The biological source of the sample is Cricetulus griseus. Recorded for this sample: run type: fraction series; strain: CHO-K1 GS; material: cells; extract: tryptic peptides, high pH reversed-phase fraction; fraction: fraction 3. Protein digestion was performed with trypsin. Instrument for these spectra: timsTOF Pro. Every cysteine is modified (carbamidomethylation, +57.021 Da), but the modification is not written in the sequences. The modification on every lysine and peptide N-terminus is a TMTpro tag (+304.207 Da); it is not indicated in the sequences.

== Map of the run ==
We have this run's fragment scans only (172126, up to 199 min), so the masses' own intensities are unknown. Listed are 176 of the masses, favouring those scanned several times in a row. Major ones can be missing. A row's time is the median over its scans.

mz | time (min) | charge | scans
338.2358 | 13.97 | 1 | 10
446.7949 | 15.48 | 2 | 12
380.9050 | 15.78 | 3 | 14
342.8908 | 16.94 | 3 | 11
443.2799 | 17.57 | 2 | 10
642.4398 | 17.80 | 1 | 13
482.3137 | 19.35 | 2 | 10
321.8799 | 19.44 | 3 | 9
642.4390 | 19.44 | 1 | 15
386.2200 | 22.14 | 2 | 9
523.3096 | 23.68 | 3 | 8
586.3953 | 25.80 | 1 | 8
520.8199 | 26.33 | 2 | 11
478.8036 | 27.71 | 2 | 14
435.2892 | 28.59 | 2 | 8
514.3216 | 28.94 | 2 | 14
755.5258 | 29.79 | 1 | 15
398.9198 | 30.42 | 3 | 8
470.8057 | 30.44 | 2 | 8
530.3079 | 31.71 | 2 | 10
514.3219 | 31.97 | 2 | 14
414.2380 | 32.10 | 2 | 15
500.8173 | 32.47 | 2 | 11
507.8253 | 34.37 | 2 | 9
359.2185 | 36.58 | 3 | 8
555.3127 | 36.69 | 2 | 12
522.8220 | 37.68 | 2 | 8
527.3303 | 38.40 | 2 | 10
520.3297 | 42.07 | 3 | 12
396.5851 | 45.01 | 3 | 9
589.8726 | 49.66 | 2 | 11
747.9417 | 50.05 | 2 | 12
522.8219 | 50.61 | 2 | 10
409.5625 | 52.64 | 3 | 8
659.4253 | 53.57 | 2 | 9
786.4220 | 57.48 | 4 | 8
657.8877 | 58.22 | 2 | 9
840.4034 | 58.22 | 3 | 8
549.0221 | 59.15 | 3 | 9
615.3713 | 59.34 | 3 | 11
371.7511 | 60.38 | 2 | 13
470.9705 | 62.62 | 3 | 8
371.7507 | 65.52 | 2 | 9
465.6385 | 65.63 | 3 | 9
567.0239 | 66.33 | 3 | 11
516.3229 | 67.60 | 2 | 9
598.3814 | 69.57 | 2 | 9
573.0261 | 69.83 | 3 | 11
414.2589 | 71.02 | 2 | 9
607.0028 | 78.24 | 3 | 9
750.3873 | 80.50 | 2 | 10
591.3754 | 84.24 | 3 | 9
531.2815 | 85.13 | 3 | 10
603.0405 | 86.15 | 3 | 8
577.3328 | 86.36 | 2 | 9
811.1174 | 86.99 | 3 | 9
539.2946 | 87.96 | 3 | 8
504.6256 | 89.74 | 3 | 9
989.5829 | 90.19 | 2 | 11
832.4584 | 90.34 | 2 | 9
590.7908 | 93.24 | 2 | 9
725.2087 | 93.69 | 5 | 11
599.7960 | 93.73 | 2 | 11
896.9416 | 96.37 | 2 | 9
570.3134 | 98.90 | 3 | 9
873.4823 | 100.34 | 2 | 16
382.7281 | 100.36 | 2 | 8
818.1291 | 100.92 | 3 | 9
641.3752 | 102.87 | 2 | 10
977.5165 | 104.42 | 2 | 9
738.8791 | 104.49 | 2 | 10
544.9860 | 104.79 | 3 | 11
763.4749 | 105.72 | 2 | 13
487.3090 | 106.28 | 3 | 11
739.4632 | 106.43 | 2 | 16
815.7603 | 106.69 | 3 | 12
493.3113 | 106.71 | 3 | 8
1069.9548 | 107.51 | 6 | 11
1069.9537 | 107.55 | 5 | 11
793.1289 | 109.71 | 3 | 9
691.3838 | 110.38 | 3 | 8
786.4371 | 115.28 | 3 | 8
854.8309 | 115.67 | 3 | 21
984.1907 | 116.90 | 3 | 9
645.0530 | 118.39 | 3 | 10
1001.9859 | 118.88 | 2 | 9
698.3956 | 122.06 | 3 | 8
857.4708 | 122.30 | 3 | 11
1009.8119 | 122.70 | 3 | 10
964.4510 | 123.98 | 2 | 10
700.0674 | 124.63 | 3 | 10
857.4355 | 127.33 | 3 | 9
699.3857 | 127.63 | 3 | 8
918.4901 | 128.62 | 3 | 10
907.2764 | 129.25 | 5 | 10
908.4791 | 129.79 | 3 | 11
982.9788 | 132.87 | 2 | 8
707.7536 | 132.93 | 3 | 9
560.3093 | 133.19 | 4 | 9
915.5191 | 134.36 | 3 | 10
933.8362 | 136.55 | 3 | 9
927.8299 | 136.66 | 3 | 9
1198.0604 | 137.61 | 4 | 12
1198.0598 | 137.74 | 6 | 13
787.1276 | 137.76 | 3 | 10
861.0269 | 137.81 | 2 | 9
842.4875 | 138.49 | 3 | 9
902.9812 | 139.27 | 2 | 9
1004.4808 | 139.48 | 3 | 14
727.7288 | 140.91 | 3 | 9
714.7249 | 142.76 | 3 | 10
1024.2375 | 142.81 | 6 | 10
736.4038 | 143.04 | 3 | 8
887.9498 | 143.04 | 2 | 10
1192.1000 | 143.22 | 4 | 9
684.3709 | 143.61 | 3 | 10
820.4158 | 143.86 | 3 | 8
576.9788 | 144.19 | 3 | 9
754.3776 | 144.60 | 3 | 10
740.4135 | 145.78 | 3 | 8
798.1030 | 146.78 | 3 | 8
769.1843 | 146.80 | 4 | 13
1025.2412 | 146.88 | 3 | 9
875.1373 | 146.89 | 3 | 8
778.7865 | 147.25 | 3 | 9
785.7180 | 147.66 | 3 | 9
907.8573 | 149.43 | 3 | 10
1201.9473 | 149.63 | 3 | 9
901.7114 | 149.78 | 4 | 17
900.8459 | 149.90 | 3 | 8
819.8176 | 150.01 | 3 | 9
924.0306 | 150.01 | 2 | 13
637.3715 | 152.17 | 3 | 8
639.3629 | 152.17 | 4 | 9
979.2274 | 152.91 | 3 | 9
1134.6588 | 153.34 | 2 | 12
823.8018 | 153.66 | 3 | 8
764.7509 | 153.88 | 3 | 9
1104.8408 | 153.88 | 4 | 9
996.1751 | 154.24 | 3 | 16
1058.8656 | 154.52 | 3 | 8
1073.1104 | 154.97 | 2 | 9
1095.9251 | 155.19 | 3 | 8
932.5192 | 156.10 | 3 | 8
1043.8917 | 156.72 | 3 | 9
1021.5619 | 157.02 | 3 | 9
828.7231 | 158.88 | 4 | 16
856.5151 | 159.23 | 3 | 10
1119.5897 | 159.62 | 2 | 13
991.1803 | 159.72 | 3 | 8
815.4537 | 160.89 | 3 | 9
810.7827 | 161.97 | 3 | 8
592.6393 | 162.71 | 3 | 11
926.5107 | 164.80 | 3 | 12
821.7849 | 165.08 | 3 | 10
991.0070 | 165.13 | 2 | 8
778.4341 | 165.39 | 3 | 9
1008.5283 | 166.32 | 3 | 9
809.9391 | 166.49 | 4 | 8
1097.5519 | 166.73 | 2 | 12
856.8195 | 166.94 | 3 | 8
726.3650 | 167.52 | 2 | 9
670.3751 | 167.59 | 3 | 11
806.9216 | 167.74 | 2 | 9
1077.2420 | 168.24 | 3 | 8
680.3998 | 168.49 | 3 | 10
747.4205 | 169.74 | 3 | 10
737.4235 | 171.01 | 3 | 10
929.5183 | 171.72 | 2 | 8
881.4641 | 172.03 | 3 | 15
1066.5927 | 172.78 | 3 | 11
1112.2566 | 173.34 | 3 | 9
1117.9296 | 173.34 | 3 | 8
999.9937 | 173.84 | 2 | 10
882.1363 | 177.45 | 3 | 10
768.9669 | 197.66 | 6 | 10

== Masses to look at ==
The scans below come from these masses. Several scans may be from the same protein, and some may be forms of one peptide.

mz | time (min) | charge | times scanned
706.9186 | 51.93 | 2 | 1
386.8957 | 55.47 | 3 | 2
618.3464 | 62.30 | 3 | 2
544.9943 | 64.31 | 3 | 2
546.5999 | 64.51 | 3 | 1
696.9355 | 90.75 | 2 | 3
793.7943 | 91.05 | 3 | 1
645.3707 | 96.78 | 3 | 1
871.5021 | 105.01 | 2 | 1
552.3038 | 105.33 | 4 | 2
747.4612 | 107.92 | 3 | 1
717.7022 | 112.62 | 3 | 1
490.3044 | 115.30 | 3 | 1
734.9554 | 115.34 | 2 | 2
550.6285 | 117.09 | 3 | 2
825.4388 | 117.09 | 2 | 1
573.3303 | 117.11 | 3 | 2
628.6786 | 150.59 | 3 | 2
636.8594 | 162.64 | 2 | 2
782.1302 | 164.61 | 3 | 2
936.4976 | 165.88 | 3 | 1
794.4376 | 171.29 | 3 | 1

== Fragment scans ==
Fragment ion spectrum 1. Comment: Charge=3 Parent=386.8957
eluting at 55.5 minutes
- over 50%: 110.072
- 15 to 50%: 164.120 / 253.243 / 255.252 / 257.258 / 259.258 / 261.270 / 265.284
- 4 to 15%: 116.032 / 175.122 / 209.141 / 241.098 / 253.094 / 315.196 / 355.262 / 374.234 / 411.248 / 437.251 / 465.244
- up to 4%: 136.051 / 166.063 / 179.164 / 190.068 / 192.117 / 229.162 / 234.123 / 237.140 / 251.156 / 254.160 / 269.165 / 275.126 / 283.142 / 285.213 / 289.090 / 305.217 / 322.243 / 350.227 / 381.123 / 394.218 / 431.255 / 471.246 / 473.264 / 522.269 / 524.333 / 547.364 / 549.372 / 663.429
Match: CGIIHVR
Estimated probability: 0.98
Peaks accounted for:
ion	m/z
immonium H	110.072
y1	175.122
y4-17^2	254.160
tag ion	305.217
y3-17	394.218
y3	411.248
a1	437.251
b1	465.244
b2	522.269
y4	524.333

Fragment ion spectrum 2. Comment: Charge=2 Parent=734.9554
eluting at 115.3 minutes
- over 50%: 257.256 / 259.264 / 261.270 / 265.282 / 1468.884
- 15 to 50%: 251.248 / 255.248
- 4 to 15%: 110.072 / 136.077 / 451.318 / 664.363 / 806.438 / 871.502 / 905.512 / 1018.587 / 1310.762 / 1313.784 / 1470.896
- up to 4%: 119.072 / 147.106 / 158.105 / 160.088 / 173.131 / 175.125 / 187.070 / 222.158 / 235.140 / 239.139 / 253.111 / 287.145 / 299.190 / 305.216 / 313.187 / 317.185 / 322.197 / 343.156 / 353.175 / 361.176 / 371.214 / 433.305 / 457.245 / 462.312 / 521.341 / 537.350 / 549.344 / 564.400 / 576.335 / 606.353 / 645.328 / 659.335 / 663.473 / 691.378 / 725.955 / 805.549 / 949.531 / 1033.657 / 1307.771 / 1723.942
Match: MLDAAVIK
Estimated probability: 0.90
Peaks accounted for:
ion	m/z
tag ion	305.216
y1	451.318
a2	521.341
b2	549.344
y2	564.400
y3	663.473
b3	664.363
prec-18^2	725.955
y5	805.549
b5	806.438
b6	905.512
b7	1018.587
y7	1033.657

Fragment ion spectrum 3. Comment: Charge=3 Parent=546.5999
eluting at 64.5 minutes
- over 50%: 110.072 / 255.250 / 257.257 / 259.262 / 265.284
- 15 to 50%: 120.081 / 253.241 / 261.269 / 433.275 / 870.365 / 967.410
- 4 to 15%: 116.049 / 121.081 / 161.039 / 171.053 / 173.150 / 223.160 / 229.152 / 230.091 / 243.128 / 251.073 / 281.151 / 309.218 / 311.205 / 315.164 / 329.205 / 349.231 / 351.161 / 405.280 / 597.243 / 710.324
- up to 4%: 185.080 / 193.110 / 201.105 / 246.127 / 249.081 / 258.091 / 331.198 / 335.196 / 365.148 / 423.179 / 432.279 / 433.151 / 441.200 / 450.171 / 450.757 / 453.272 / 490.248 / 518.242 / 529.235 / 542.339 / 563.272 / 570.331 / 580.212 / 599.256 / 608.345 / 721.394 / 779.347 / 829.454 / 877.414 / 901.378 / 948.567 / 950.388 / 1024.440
Match: QHTPCLFCDR
Estimated probability: 0.99
Peaks accounted for:
ion	m/z
immonium H	110.072
immonium F	120.081
a1	405.280
y3-17	433.151
b1	433.275
y3	450.171
internal-PCLF	518.242
a2	542.339
b2	570.331
y4-17	580.212
y4	597.243
y5	710.324
y6	870.365
y7-17	950.388
y7	967.410

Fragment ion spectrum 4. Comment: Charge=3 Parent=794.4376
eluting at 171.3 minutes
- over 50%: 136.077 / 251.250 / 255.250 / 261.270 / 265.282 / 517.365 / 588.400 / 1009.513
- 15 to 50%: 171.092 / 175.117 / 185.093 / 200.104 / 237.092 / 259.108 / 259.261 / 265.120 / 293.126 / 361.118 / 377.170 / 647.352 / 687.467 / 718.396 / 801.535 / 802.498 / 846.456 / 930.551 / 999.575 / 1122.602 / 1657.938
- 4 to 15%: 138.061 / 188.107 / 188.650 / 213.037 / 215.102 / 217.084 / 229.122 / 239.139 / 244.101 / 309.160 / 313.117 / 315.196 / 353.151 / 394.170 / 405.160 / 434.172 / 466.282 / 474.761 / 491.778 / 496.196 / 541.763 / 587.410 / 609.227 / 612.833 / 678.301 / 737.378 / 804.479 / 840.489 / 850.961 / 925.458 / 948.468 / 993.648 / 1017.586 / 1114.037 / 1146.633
Match: VIAVDQSEILYQAMDIIR
Estimated probability: 0.99
Peaks accounted for:
ion	m/z
immonium Y	136.077
y1	175.117
internal-QA	200.104
internal-VD	215.102
b2	517.365
b3	588.400
y5	647.352
b4	687.467
y6	718.396
b5	802.498
y7	846.456
b6	930.551
b7-18	999.575
y8	1009.513
b7	1017.586
y9	1122.602
b8	1146.633

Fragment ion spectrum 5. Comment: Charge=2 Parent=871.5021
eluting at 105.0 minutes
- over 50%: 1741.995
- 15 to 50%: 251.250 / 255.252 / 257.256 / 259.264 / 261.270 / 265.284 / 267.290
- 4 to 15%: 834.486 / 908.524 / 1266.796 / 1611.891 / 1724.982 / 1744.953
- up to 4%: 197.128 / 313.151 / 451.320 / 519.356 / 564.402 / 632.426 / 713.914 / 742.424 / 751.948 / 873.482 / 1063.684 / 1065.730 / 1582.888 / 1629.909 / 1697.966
Match: TLISDPCSIK
Estimated probability: 0.90
Peaks accounted for:
ion	m/z
y1	451.320
b2	519.356
y2	564.402
b3	632.426
b5	834.486
y5	908.524
prec	1741.995

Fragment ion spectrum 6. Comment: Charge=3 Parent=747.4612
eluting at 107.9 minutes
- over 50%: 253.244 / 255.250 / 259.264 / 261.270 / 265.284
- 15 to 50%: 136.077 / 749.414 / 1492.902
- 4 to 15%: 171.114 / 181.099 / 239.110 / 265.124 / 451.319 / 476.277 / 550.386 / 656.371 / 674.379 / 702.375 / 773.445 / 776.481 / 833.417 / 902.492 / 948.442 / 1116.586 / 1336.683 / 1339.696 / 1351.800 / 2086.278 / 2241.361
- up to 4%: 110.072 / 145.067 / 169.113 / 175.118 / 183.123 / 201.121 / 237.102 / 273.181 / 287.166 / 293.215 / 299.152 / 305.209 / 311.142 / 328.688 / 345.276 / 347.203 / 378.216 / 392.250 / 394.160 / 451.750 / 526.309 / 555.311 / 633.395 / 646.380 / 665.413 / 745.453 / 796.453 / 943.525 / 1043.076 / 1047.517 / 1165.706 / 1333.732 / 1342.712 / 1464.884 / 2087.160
Match: GKIEEVSLPVEK
Estimated probability: 0.90
Peaks accounted for:
ion	m/z
y1	451.319
y4	776.481
b5	1165.706
y9	1333.732
b7	1351.800
b8	1464.884

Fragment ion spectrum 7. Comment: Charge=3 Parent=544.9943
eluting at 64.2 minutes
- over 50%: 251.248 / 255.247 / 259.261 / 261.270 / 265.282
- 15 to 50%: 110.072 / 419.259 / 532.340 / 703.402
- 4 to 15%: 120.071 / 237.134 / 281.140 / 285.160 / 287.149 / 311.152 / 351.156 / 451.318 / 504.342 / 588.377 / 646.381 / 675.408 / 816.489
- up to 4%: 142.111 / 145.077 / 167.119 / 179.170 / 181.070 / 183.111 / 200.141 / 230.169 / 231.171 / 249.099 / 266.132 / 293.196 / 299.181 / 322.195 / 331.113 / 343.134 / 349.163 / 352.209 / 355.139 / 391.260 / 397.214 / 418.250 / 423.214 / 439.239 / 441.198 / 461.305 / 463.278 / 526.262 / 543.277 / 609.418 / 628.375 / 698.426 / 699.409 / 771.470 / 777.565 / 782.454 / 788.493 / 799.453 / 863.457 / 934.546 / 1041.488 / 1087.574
Match: NINGITQHK
Estimated probability: 0.99
Peaks accounted for:
ion	m/z
immonium H	110.072
a1	391.260
b1	419.259
y1	451.318
a2	504.342
b2	532.340
y2	588.377
b3-18	628.375
b3	646.381
a4	675.408
y3-18	698.426
y3-17	699.409
b4	703.402
a5	788.493
b5-17	799.453
b5	816.489

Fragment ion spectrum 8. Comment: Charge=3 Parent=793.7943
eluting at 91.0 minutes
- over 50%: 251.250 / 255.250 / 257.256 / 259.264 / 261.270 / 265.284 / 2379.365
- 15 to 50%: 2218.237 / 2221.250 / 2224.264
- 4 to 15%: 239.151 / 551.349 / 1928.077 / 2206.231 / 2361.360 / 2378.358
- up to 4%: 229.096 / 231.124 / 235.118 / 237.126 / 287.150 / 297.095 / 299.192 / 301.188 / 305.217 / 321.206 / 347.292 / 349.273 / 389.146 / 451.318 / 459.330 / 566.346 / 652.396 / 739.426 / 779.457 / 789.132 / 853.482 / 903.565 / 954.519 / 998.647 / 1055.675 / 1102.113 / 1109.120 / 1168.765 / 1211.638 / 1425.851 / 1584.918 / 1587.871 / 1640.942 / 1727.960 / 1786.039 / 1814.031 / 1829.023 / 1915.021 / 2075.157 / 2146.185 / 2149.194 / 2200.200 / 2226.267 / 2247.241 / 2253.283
Match: FVTSNTQELGKDK
Estimated probability: 0.90
Peaks accounted for:
ion	m/z
y1	451.318
b2	551.349
y2	566.346
b3	652.396
b4	739.426
b5	853.482
b6	954.519
y3	998.647
y4	1055.675
y5	1168.765
y7	1425.851
y9	1640.942
y10	1727.960
a11	1786.039
b11	1814.031
y11	1829.023
y12	1928.077
prec	2379.365

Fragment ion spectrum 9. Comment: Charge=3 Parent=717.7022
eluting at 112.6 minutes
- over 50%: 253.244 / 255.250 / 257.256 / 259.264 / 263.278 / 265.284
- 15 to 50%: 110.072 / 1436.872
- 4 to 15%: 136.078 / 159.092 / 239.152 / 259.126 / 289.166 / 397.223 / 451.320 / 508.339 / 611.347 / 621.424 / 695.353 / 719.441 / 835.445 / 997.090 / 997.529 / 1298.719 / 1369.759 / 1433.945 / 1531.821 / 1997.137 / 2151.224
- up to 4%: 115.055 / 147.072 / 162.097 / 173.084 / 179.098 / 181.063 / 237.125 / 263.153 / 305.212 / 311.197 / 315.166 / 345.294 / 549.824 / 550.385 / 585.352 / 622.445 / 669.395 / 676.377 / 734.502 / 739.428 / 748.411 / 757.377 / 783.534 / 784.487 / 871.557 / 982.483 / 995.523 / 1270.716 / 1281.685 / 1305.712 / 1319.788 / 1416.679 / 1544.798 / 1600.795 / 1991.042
Match: LFSSAEETFSHCK
Estimated probability: 0.90
Peaks accounted for:
ion	m/z
immonium H	110.072
tag ion	305.212
y1	451.320
y2	611.347
b4	739.428
y3	748.411
y4	835.445
Probably co-isolated: SLTNDWEEHLAVK, 3+, precursor 717.40. Ions: y2 550.385, y3 621.424, b9 1416.679, y10 1544.798, b11 1600.795

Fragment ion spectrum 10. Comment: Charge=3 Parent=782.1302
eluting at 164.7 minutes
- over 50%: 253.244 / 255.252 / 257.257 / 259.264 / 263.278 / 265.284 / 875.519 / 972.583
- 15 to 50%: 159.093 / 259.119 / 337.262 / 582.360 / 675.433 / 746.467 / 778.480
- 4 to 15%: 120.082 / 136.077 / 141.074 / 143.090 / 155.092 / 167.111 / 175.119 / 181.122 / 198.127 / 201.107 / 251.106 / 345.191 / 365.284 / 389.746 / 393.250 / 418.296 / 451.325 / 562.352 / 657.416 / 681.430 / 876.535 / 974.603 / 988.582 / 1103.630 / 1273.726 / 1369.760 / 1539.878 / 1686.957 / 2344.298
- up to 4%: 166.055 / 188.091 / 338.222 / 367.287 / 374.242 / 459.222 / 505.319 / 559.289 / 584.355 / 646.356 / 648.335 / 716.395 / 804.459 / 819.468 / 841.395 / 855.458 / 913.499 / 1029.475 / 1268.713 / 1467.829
Match: LGSIAEIDLGVPPPVMK
Estimated probability: 0.99
Peaks accounted for:
ion	m/z
y4^2	389.746
b1	418.296
y1	451.325
b3	562.352
y2	582.360
b4-18	657.416
b4	675.433
y3	681.430
b5	746.467
y4	778.480
b6	875.519
y6	972.583
b7	988.582
b8	1103.630
b10	1273.726

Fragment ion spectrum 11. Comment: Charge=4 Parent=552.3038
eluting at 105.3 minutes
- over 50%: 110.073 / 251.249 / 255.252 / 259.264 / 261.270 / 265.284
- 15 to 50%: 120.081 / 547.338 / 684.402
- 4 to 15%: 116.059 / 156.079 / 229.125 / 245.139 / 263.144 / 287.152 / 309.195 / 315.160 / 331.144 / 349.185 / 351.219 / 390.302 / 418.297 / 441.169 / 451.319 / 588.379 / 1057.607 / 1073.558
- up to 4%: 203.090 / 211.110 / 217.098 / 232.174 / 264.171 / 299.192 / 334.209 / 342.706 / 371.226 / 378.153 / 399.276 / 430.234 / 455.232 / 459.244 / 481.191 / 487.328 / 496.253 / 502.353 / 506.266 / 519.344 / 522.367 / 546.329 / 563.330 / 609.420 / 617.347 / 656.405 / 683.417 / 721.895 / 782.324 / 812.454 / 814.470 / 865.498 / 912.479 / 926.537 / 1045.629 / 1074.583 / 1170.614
Match: LEHQFNIDSMVHK
Estimated probability: 0.99
Peaks accounted for:
ion	m/z
immonium H	110.073
immonium F	120.081
b3^2	342.706
a1	390.302
b1	418.297
y1	451.319
a2	519.344
b2	547.338
y2	588.379
a3	656.405
b3	684.402
b4	812.454
b6	1073.558

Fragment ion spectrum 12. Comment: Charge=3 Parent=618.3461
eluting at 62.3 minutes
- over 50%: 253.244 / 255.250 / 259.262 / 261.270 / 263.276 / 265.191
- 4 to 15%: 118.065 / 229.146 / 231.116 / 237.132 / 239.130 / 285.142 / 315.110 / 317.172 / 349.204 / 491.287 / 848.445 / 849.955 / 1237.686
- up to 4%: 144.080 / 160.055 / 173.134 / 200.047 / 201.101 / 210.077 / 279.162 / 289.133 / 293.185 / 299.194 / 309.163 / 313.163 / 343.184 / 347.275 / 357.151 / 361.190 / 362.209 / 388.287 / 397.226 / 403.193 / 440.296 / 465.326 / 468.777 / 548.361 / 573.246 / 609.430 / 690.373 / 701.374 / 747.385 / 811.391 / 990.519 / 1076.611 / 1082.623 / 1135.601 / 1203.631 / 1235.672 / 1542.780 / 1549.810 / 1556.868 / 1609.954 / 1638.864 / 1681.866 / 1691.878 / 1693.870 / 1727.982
Match: unassigned

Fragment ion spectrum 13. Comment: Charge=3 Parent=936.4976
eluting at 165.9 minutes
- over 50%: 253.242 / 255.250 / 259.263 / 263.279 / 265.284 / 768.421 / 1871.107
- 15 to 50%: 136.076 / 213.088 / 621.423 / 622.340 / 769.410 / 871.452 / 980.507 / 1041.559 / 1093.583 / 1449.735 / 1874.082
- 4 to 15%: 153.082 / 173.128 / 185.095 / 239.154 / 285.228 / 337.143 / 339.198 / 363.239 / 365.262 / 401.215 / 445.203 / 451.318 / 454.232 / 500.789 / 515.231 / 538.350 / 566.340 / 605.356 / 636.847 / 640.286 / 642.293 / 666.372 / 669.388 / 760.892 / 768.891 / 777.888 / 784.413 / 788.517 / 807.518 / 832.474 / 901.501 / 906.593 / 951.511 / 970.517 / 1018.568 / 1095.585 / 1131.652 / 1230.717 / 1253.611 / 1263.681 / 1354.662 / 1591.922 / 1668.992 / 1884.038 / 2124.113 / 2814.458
Match: GGSVYPDICTISLVAVSDMSK
Estimated probability: 0.99
Peaks accounted for:
ion	m/z
immonium Y	136.076
y1	451.318
y2	538.350
b4	605.356
y3	669.388
b5	768.421
y4	784.413
y5	871.452
y6	970.517
b7	980.507
y7	1041.559
b8	1093.583
b9	1253.611
b10	1354.662
b11-18	1449.735
Probably co-isolated: DTTPLSVLCGPDIQVVSVGIK, 3+, precursor 936.20. Ions: y3 621.423, y5 807.518, b5 832.474, y6 906.593, b7 1018.568, b8 1131.652

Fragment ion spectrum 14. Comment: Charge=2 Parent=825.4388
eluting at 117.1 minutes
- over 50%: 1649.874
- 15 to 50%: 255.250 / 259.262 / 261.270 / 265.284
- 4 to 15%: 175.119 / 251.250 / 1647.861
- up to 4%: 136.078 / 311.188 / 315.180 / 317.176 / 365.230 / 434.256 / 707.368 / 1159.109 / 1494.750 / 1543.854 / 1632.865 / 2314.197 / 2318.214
Match: EICWNLQNIR
Estimated probability: 0.90
Peaks accounted for:
ion	m/z
y1	175.119
b1	434.256
b3	707.368
prec	1649.874

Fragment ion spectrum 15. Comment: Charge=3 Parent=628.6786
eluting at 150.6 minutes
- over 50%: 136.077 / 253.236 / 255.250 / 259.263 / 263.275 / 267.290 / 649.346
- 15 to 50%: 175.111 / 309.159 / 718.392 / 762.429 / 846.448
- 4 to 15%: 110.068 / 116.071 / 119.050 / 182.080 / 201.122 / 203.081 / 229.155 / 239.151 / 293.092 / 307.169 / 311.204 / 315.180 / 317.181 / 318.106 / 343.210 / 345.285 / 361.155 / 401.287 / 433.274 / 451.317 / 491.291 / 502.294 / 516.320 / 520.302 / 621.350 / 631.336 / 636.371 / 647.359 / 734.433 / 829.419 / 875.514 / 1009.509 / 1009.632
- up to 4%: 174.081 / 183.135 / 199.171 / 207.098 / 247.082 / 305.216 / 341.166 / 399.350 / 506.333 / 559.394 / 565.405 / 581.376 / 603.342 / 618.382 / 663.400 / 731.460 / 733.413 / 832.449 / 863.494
Against scan 4, this peptide measures about 497.28 Da lighter. Recurring here: scan 4's y5, y6, y7 and y8. Shifted by that mass: scan 4's b6 to 433.274 (b1 here), b7 to 520.302 (b2 here), b8 to 649.346 (b3 here).
Match: QSEILYQAMDIIR
Estimated probability: 0.99
Peaks accounted for:
ion	m/z
immonium Y	136.077
tag ion	305.216
y5-18^2	315.180
y3	401.287
b1	433.274
b2-18	502.294
y4	516.320
b2	520.302
a3	621.350
b3-18	631.336
y5	647.359
b3	649.346
y6	718.392
a4	734.433
b4	762.429
y7-17	829.419
y7	846.448
b5	875.514
y8	1009.509

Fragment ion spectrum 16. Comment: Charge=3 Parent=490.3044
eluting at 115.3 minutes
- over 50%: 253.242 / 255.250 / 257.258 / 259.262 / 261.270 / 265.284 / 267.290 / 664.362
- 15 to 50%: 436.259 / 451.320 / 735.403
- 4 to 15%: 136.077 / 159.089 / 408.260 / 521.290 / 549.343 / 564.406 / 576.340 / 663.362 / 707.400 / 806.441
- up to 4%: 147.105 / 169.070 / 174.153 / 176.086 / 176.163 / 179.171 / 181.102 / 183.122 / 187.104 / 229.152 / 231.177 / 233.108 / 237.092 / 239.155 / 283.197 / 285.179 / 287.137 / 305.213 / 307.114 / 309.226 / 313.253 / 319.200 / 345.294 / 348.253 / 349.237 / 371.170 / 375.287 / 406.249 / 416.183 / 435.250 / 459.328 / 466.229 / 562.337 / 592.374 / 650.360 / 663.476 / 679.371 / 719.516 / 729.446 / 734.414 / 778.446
The same neutral mass as scan 2, in a different charge state and at about the same time. Shared peaks include scan 2's b2, b3, b5, y1, y2 and y3.
Match: MLDAAVIK
Estimated probability: 0.99
Peaks accounted for:
ion	m/z
tag ion	305.213
a1	408.260
b1	436.259
y1	451.320
b2	549.343
y2	564.406
y3	663.476
b3	664.362
b4	735.403
a5	778.446
b5	806.441

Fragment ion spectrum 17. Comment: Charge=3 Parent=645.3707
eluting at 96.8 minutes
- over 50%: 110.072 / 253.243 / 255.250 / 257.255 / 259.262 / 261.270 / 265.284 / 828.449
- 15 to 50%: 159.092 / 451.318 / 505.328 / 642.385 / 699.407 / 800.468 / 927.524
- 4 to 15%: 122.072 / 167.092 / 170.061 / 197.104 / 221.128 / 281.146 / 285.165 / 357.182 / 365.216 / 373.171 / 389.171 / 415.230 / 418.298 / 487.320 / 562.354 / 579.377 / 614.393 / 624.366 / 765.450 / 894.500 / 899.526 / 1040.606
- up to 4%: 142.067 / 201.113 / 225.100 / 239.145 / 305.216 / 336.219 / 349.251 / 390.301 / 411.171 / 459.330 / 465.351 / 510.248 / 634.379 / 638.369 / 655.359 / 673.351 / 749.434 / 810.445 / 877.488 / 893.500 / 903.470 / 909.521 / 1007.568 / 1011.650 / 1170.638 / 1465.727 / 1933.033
Match: ISHGEVLEWQK
Estimated probability: 0.99
Peaks accounted for:
ion	m/z
immonium H	110.072
immonium W	159.092
a1	390.301
b1	418.298
y1	451.318
b2-18	487.320
b2	505.328
y2-17	562.354
y2	579.377
a3	614.393
b3	642.385
b4	699.407
y3	765.450
b5-18	810.445
b5	828.449
y4	894.500
a6	899.526
b6-18	909.521
b6	927.524
y5	1007.568
b7	1040.606

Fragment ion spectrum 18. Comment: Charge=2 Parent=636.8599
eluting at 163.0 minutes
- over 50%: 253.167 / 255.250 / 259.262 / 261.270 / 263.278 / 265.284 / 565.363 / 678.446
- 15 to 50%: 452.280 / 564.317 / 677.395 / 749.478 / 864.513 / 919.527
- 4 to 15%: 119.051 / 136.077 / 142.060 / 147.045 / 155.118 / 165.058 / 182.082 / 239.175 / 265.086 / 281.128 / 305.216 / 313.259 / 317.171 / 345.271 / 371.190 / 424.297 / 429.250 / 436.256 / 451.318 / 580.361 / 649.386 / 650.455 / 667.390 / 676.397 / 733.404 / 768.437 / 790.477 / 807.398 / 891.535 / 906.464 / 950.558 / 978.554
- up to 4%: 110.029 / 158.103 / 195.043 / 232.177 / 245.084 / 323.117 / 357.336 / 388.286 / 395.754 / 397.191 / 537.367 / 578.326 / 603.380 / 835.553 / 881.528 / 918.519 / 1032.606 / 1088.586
Match: FLLADNLY
Estimated probability: 0.99
Peaks accounted for:
ion	m/z
immonium Y	136.077
y1	182.082
b1	452.280
a2	537.367
b2	565.363
a3	650.455
b3	678.446
b4	749.478
b5	864.513
a6	950.558
b6	978.554

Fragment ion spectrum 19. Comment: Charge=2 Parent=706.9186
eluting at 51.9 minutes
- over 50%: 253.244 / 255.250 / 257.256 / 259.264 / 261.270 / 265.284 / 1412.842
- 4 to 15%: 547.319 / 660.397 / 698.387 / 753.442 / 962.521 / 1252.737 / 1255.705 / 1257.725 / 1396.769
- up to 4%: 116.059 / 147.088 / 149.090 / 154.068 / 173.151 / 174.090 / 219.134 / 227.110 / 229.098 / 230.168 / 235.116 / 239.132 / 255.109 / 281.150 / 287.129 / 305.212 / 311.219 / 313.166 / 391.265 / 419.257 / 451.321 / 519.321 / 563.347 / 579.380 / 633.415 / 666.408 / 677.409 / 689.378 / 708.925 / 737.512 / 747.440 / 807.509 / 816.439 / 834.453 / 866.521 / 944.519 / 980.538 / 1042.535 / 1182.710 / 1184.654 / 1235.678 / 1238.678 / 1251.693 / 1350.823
Match: NQLSSQK
Estimated probability: 0.90
Peaks accounted for:
ion	m/z
tag ion	305.212
a1	391.265
b1	419.257
y1	451.321
a2	519.321
b2	547.319
y2	579.380
b3	660.397
y3	666.408
b4	747.440
y4	753.442
b5-18	816.439
b5	834.453
y5	866.521
b6-18	944.519
b6	962.521
prec	1412.842

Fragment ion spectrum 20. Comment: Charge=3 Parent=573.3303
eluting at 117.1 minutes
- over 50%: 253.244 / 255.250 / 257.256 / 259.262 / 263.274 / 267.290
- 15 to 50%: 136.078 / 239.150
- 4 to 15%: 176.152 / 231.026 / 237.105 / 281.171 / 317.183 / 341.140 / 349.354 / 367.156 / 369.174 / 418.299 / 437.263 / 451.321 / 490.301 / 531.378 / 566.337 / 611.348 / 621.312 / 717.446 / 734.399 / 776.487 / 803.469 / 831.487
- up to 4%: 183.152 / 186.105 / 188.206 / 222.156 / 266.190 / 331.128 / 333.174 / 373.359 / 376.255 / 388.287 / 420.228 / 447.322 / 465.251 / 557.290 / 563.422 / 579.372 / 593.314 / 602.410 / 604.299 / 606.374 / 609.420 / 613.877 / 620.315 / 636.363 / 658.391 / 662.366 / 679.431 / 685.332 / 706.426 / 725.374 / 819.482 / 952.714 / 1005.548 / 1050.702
Match: LLADNLYCK
Estimated probability: 0.90
Peaks accounted for:
ion	m/z
immonium Y	136.078
b1	418.299
y1	451.321
b2	531.378
b3	602.410
y2	611.348
b4	717.446
b5	831.487

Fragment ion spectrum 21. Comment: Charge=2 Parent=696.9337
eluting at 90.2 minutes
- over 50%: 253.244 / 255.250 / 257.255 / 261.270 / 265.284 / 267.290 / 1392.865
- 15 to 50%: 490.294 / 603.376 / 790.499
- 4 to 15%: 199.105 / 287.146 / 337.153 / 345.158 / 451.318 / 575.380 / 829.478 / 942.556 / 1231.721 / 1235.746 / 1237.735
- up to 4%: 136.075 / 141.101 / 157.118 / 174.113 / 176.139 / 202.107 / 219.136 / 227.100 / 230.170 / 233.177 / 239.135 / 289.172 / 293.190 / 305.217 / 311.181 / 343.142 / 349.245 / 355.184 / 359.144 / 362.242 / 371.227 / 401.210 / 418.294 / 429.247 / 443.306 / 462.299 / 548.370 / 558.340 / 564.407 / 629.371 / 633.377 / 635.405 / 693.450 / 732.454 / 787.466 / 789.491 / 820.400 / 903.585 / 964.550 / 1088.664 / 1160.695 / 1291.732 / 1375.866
Match: GQIPEIK
Estimated probability: 0.90
Peaks accounted for:
ion	m/z
tag ion	305.217
b1	362.242
y1	451.318
a2	462.299
b2	490.294
y2	564.407
a3	575.380
b3	603.376
y3	693.450
y4	790.499
b5	829.478
y5	903.585
b6	942.556
prec	1392.865

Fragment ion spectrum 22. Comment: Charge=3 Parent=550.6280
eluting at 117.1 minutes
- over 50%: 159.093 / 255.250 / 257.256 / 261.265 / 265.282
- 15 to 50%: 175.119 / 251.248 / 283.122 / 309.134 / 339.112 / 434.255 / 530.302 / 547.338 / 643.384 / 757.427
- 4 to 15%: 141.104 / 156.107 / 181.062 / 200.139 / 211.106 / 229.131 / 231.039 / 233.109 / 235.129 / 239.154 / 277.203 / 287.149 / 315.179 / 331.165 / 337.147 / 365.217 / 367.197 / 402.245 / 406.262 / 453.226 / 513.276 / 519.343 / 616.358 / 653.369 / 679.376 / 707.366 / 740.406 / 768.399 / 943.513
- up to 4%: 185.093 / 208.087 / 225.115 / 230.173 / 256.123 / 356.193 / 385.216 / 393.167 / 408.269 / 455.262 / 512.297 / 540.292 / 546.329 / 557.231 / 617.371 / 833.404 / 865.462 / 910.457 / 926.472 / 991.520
The same neutral mass as scan 14, at another charge and at about the same time. Shared peaks include that scan's b1, b3 and y1.
Match: EICWNLQNIR
Estimated probability: 0.99
Peaks accounted for:
ion	m/z
immonium W	159.093
y1	175.119
internal-NLQ	356.193
y3-17	385.216
y3	402.245
a1	406.262
b1	434.255
y4-17	513.276
a2	519.343
y4	530.302
b2	547.338
y5	643.384
a3	679.376
b3	707.366
y6-17	740.406
y6	757.427
y7-17	926.472
y7	943.513

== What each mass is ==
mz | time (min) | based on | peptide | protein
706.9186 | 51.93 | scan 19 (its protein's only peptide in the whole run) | NQLSSQK | Slc17a5 (rests on one peptide)
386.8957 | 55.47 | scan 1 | CGIIHVR | Srrt
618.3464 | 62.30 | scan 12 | unassigned | -
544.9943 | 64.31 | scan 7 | NINGITQHK | Srrt
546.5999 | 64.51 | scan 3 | QHTPCLFCDR | Prmt3
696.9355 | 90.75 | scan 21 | GQIPEIK | Vbp1
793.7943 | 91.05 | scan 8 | FVTSNTQELGKDK | Srrt
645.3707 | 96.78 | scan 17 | ISHGEVLEWQK | Srrt
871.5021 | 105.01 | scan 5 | TLISDPCSIK | Prmt3
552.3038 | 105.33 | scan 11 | LEHQFNIDSMVHK | Prmt3
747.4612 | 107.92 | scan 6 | GKIEEVSLPVEK | Prmt3
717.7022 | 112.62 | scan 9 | LFSSAEETFSHCK | Prmt3
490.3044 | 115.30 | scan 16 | MLDAAVIK | Srrt
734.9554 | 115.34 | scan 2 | MLDAAVIK | Srrt
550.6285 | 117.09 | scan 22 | EICWNLQNIR | Srrt
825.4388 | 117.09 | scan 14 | EICWNLQNIR | Srrt
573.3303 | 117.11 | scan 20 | LLADNLYCK | Vbp1
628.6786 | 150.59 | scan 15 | QSEILYQAMDIIR | Prmt3
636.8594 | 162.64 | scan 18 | FLLADNLY | Vbp1
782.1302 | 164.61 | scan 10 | LGSIAEIDLGVPPPVMK | Srrt
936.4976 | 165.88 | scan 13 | GGSVYPDICTISLVAVSDMSK | Prmt3
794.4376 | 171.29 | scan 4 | VIAVDQSEILYQAMDIIR | Prmt3

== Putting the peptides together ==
- Scans 1, 2, 7, 8, 10, 14, 16, 17 and 22: 7 peptides of Serrate RNA effector molecule homolog (Srrt, A0A8C2QCB9). These scans cover residues 134-150, 249-256, 478-487, 507-515, 641-647, 655-665 and 701-713 of its 879 residues.
- Scans 3, 4, 5, 6, 9, 11, 13 and 15: 8 peptides of Protein arginine N-methyltransferase 3 (Prmt3, A0A8C2QFL4). These scans cover residues 42-77, 276-293, 306-317, 350-370 and 406-415 of its 526 residues.
- Scans 18, 20 and 21: 3 peptides of Prefoldin subunit 3 (Vbp1, A0A061HZ44). These scans cover residues 75-81 and 104-113 of its 196 residues.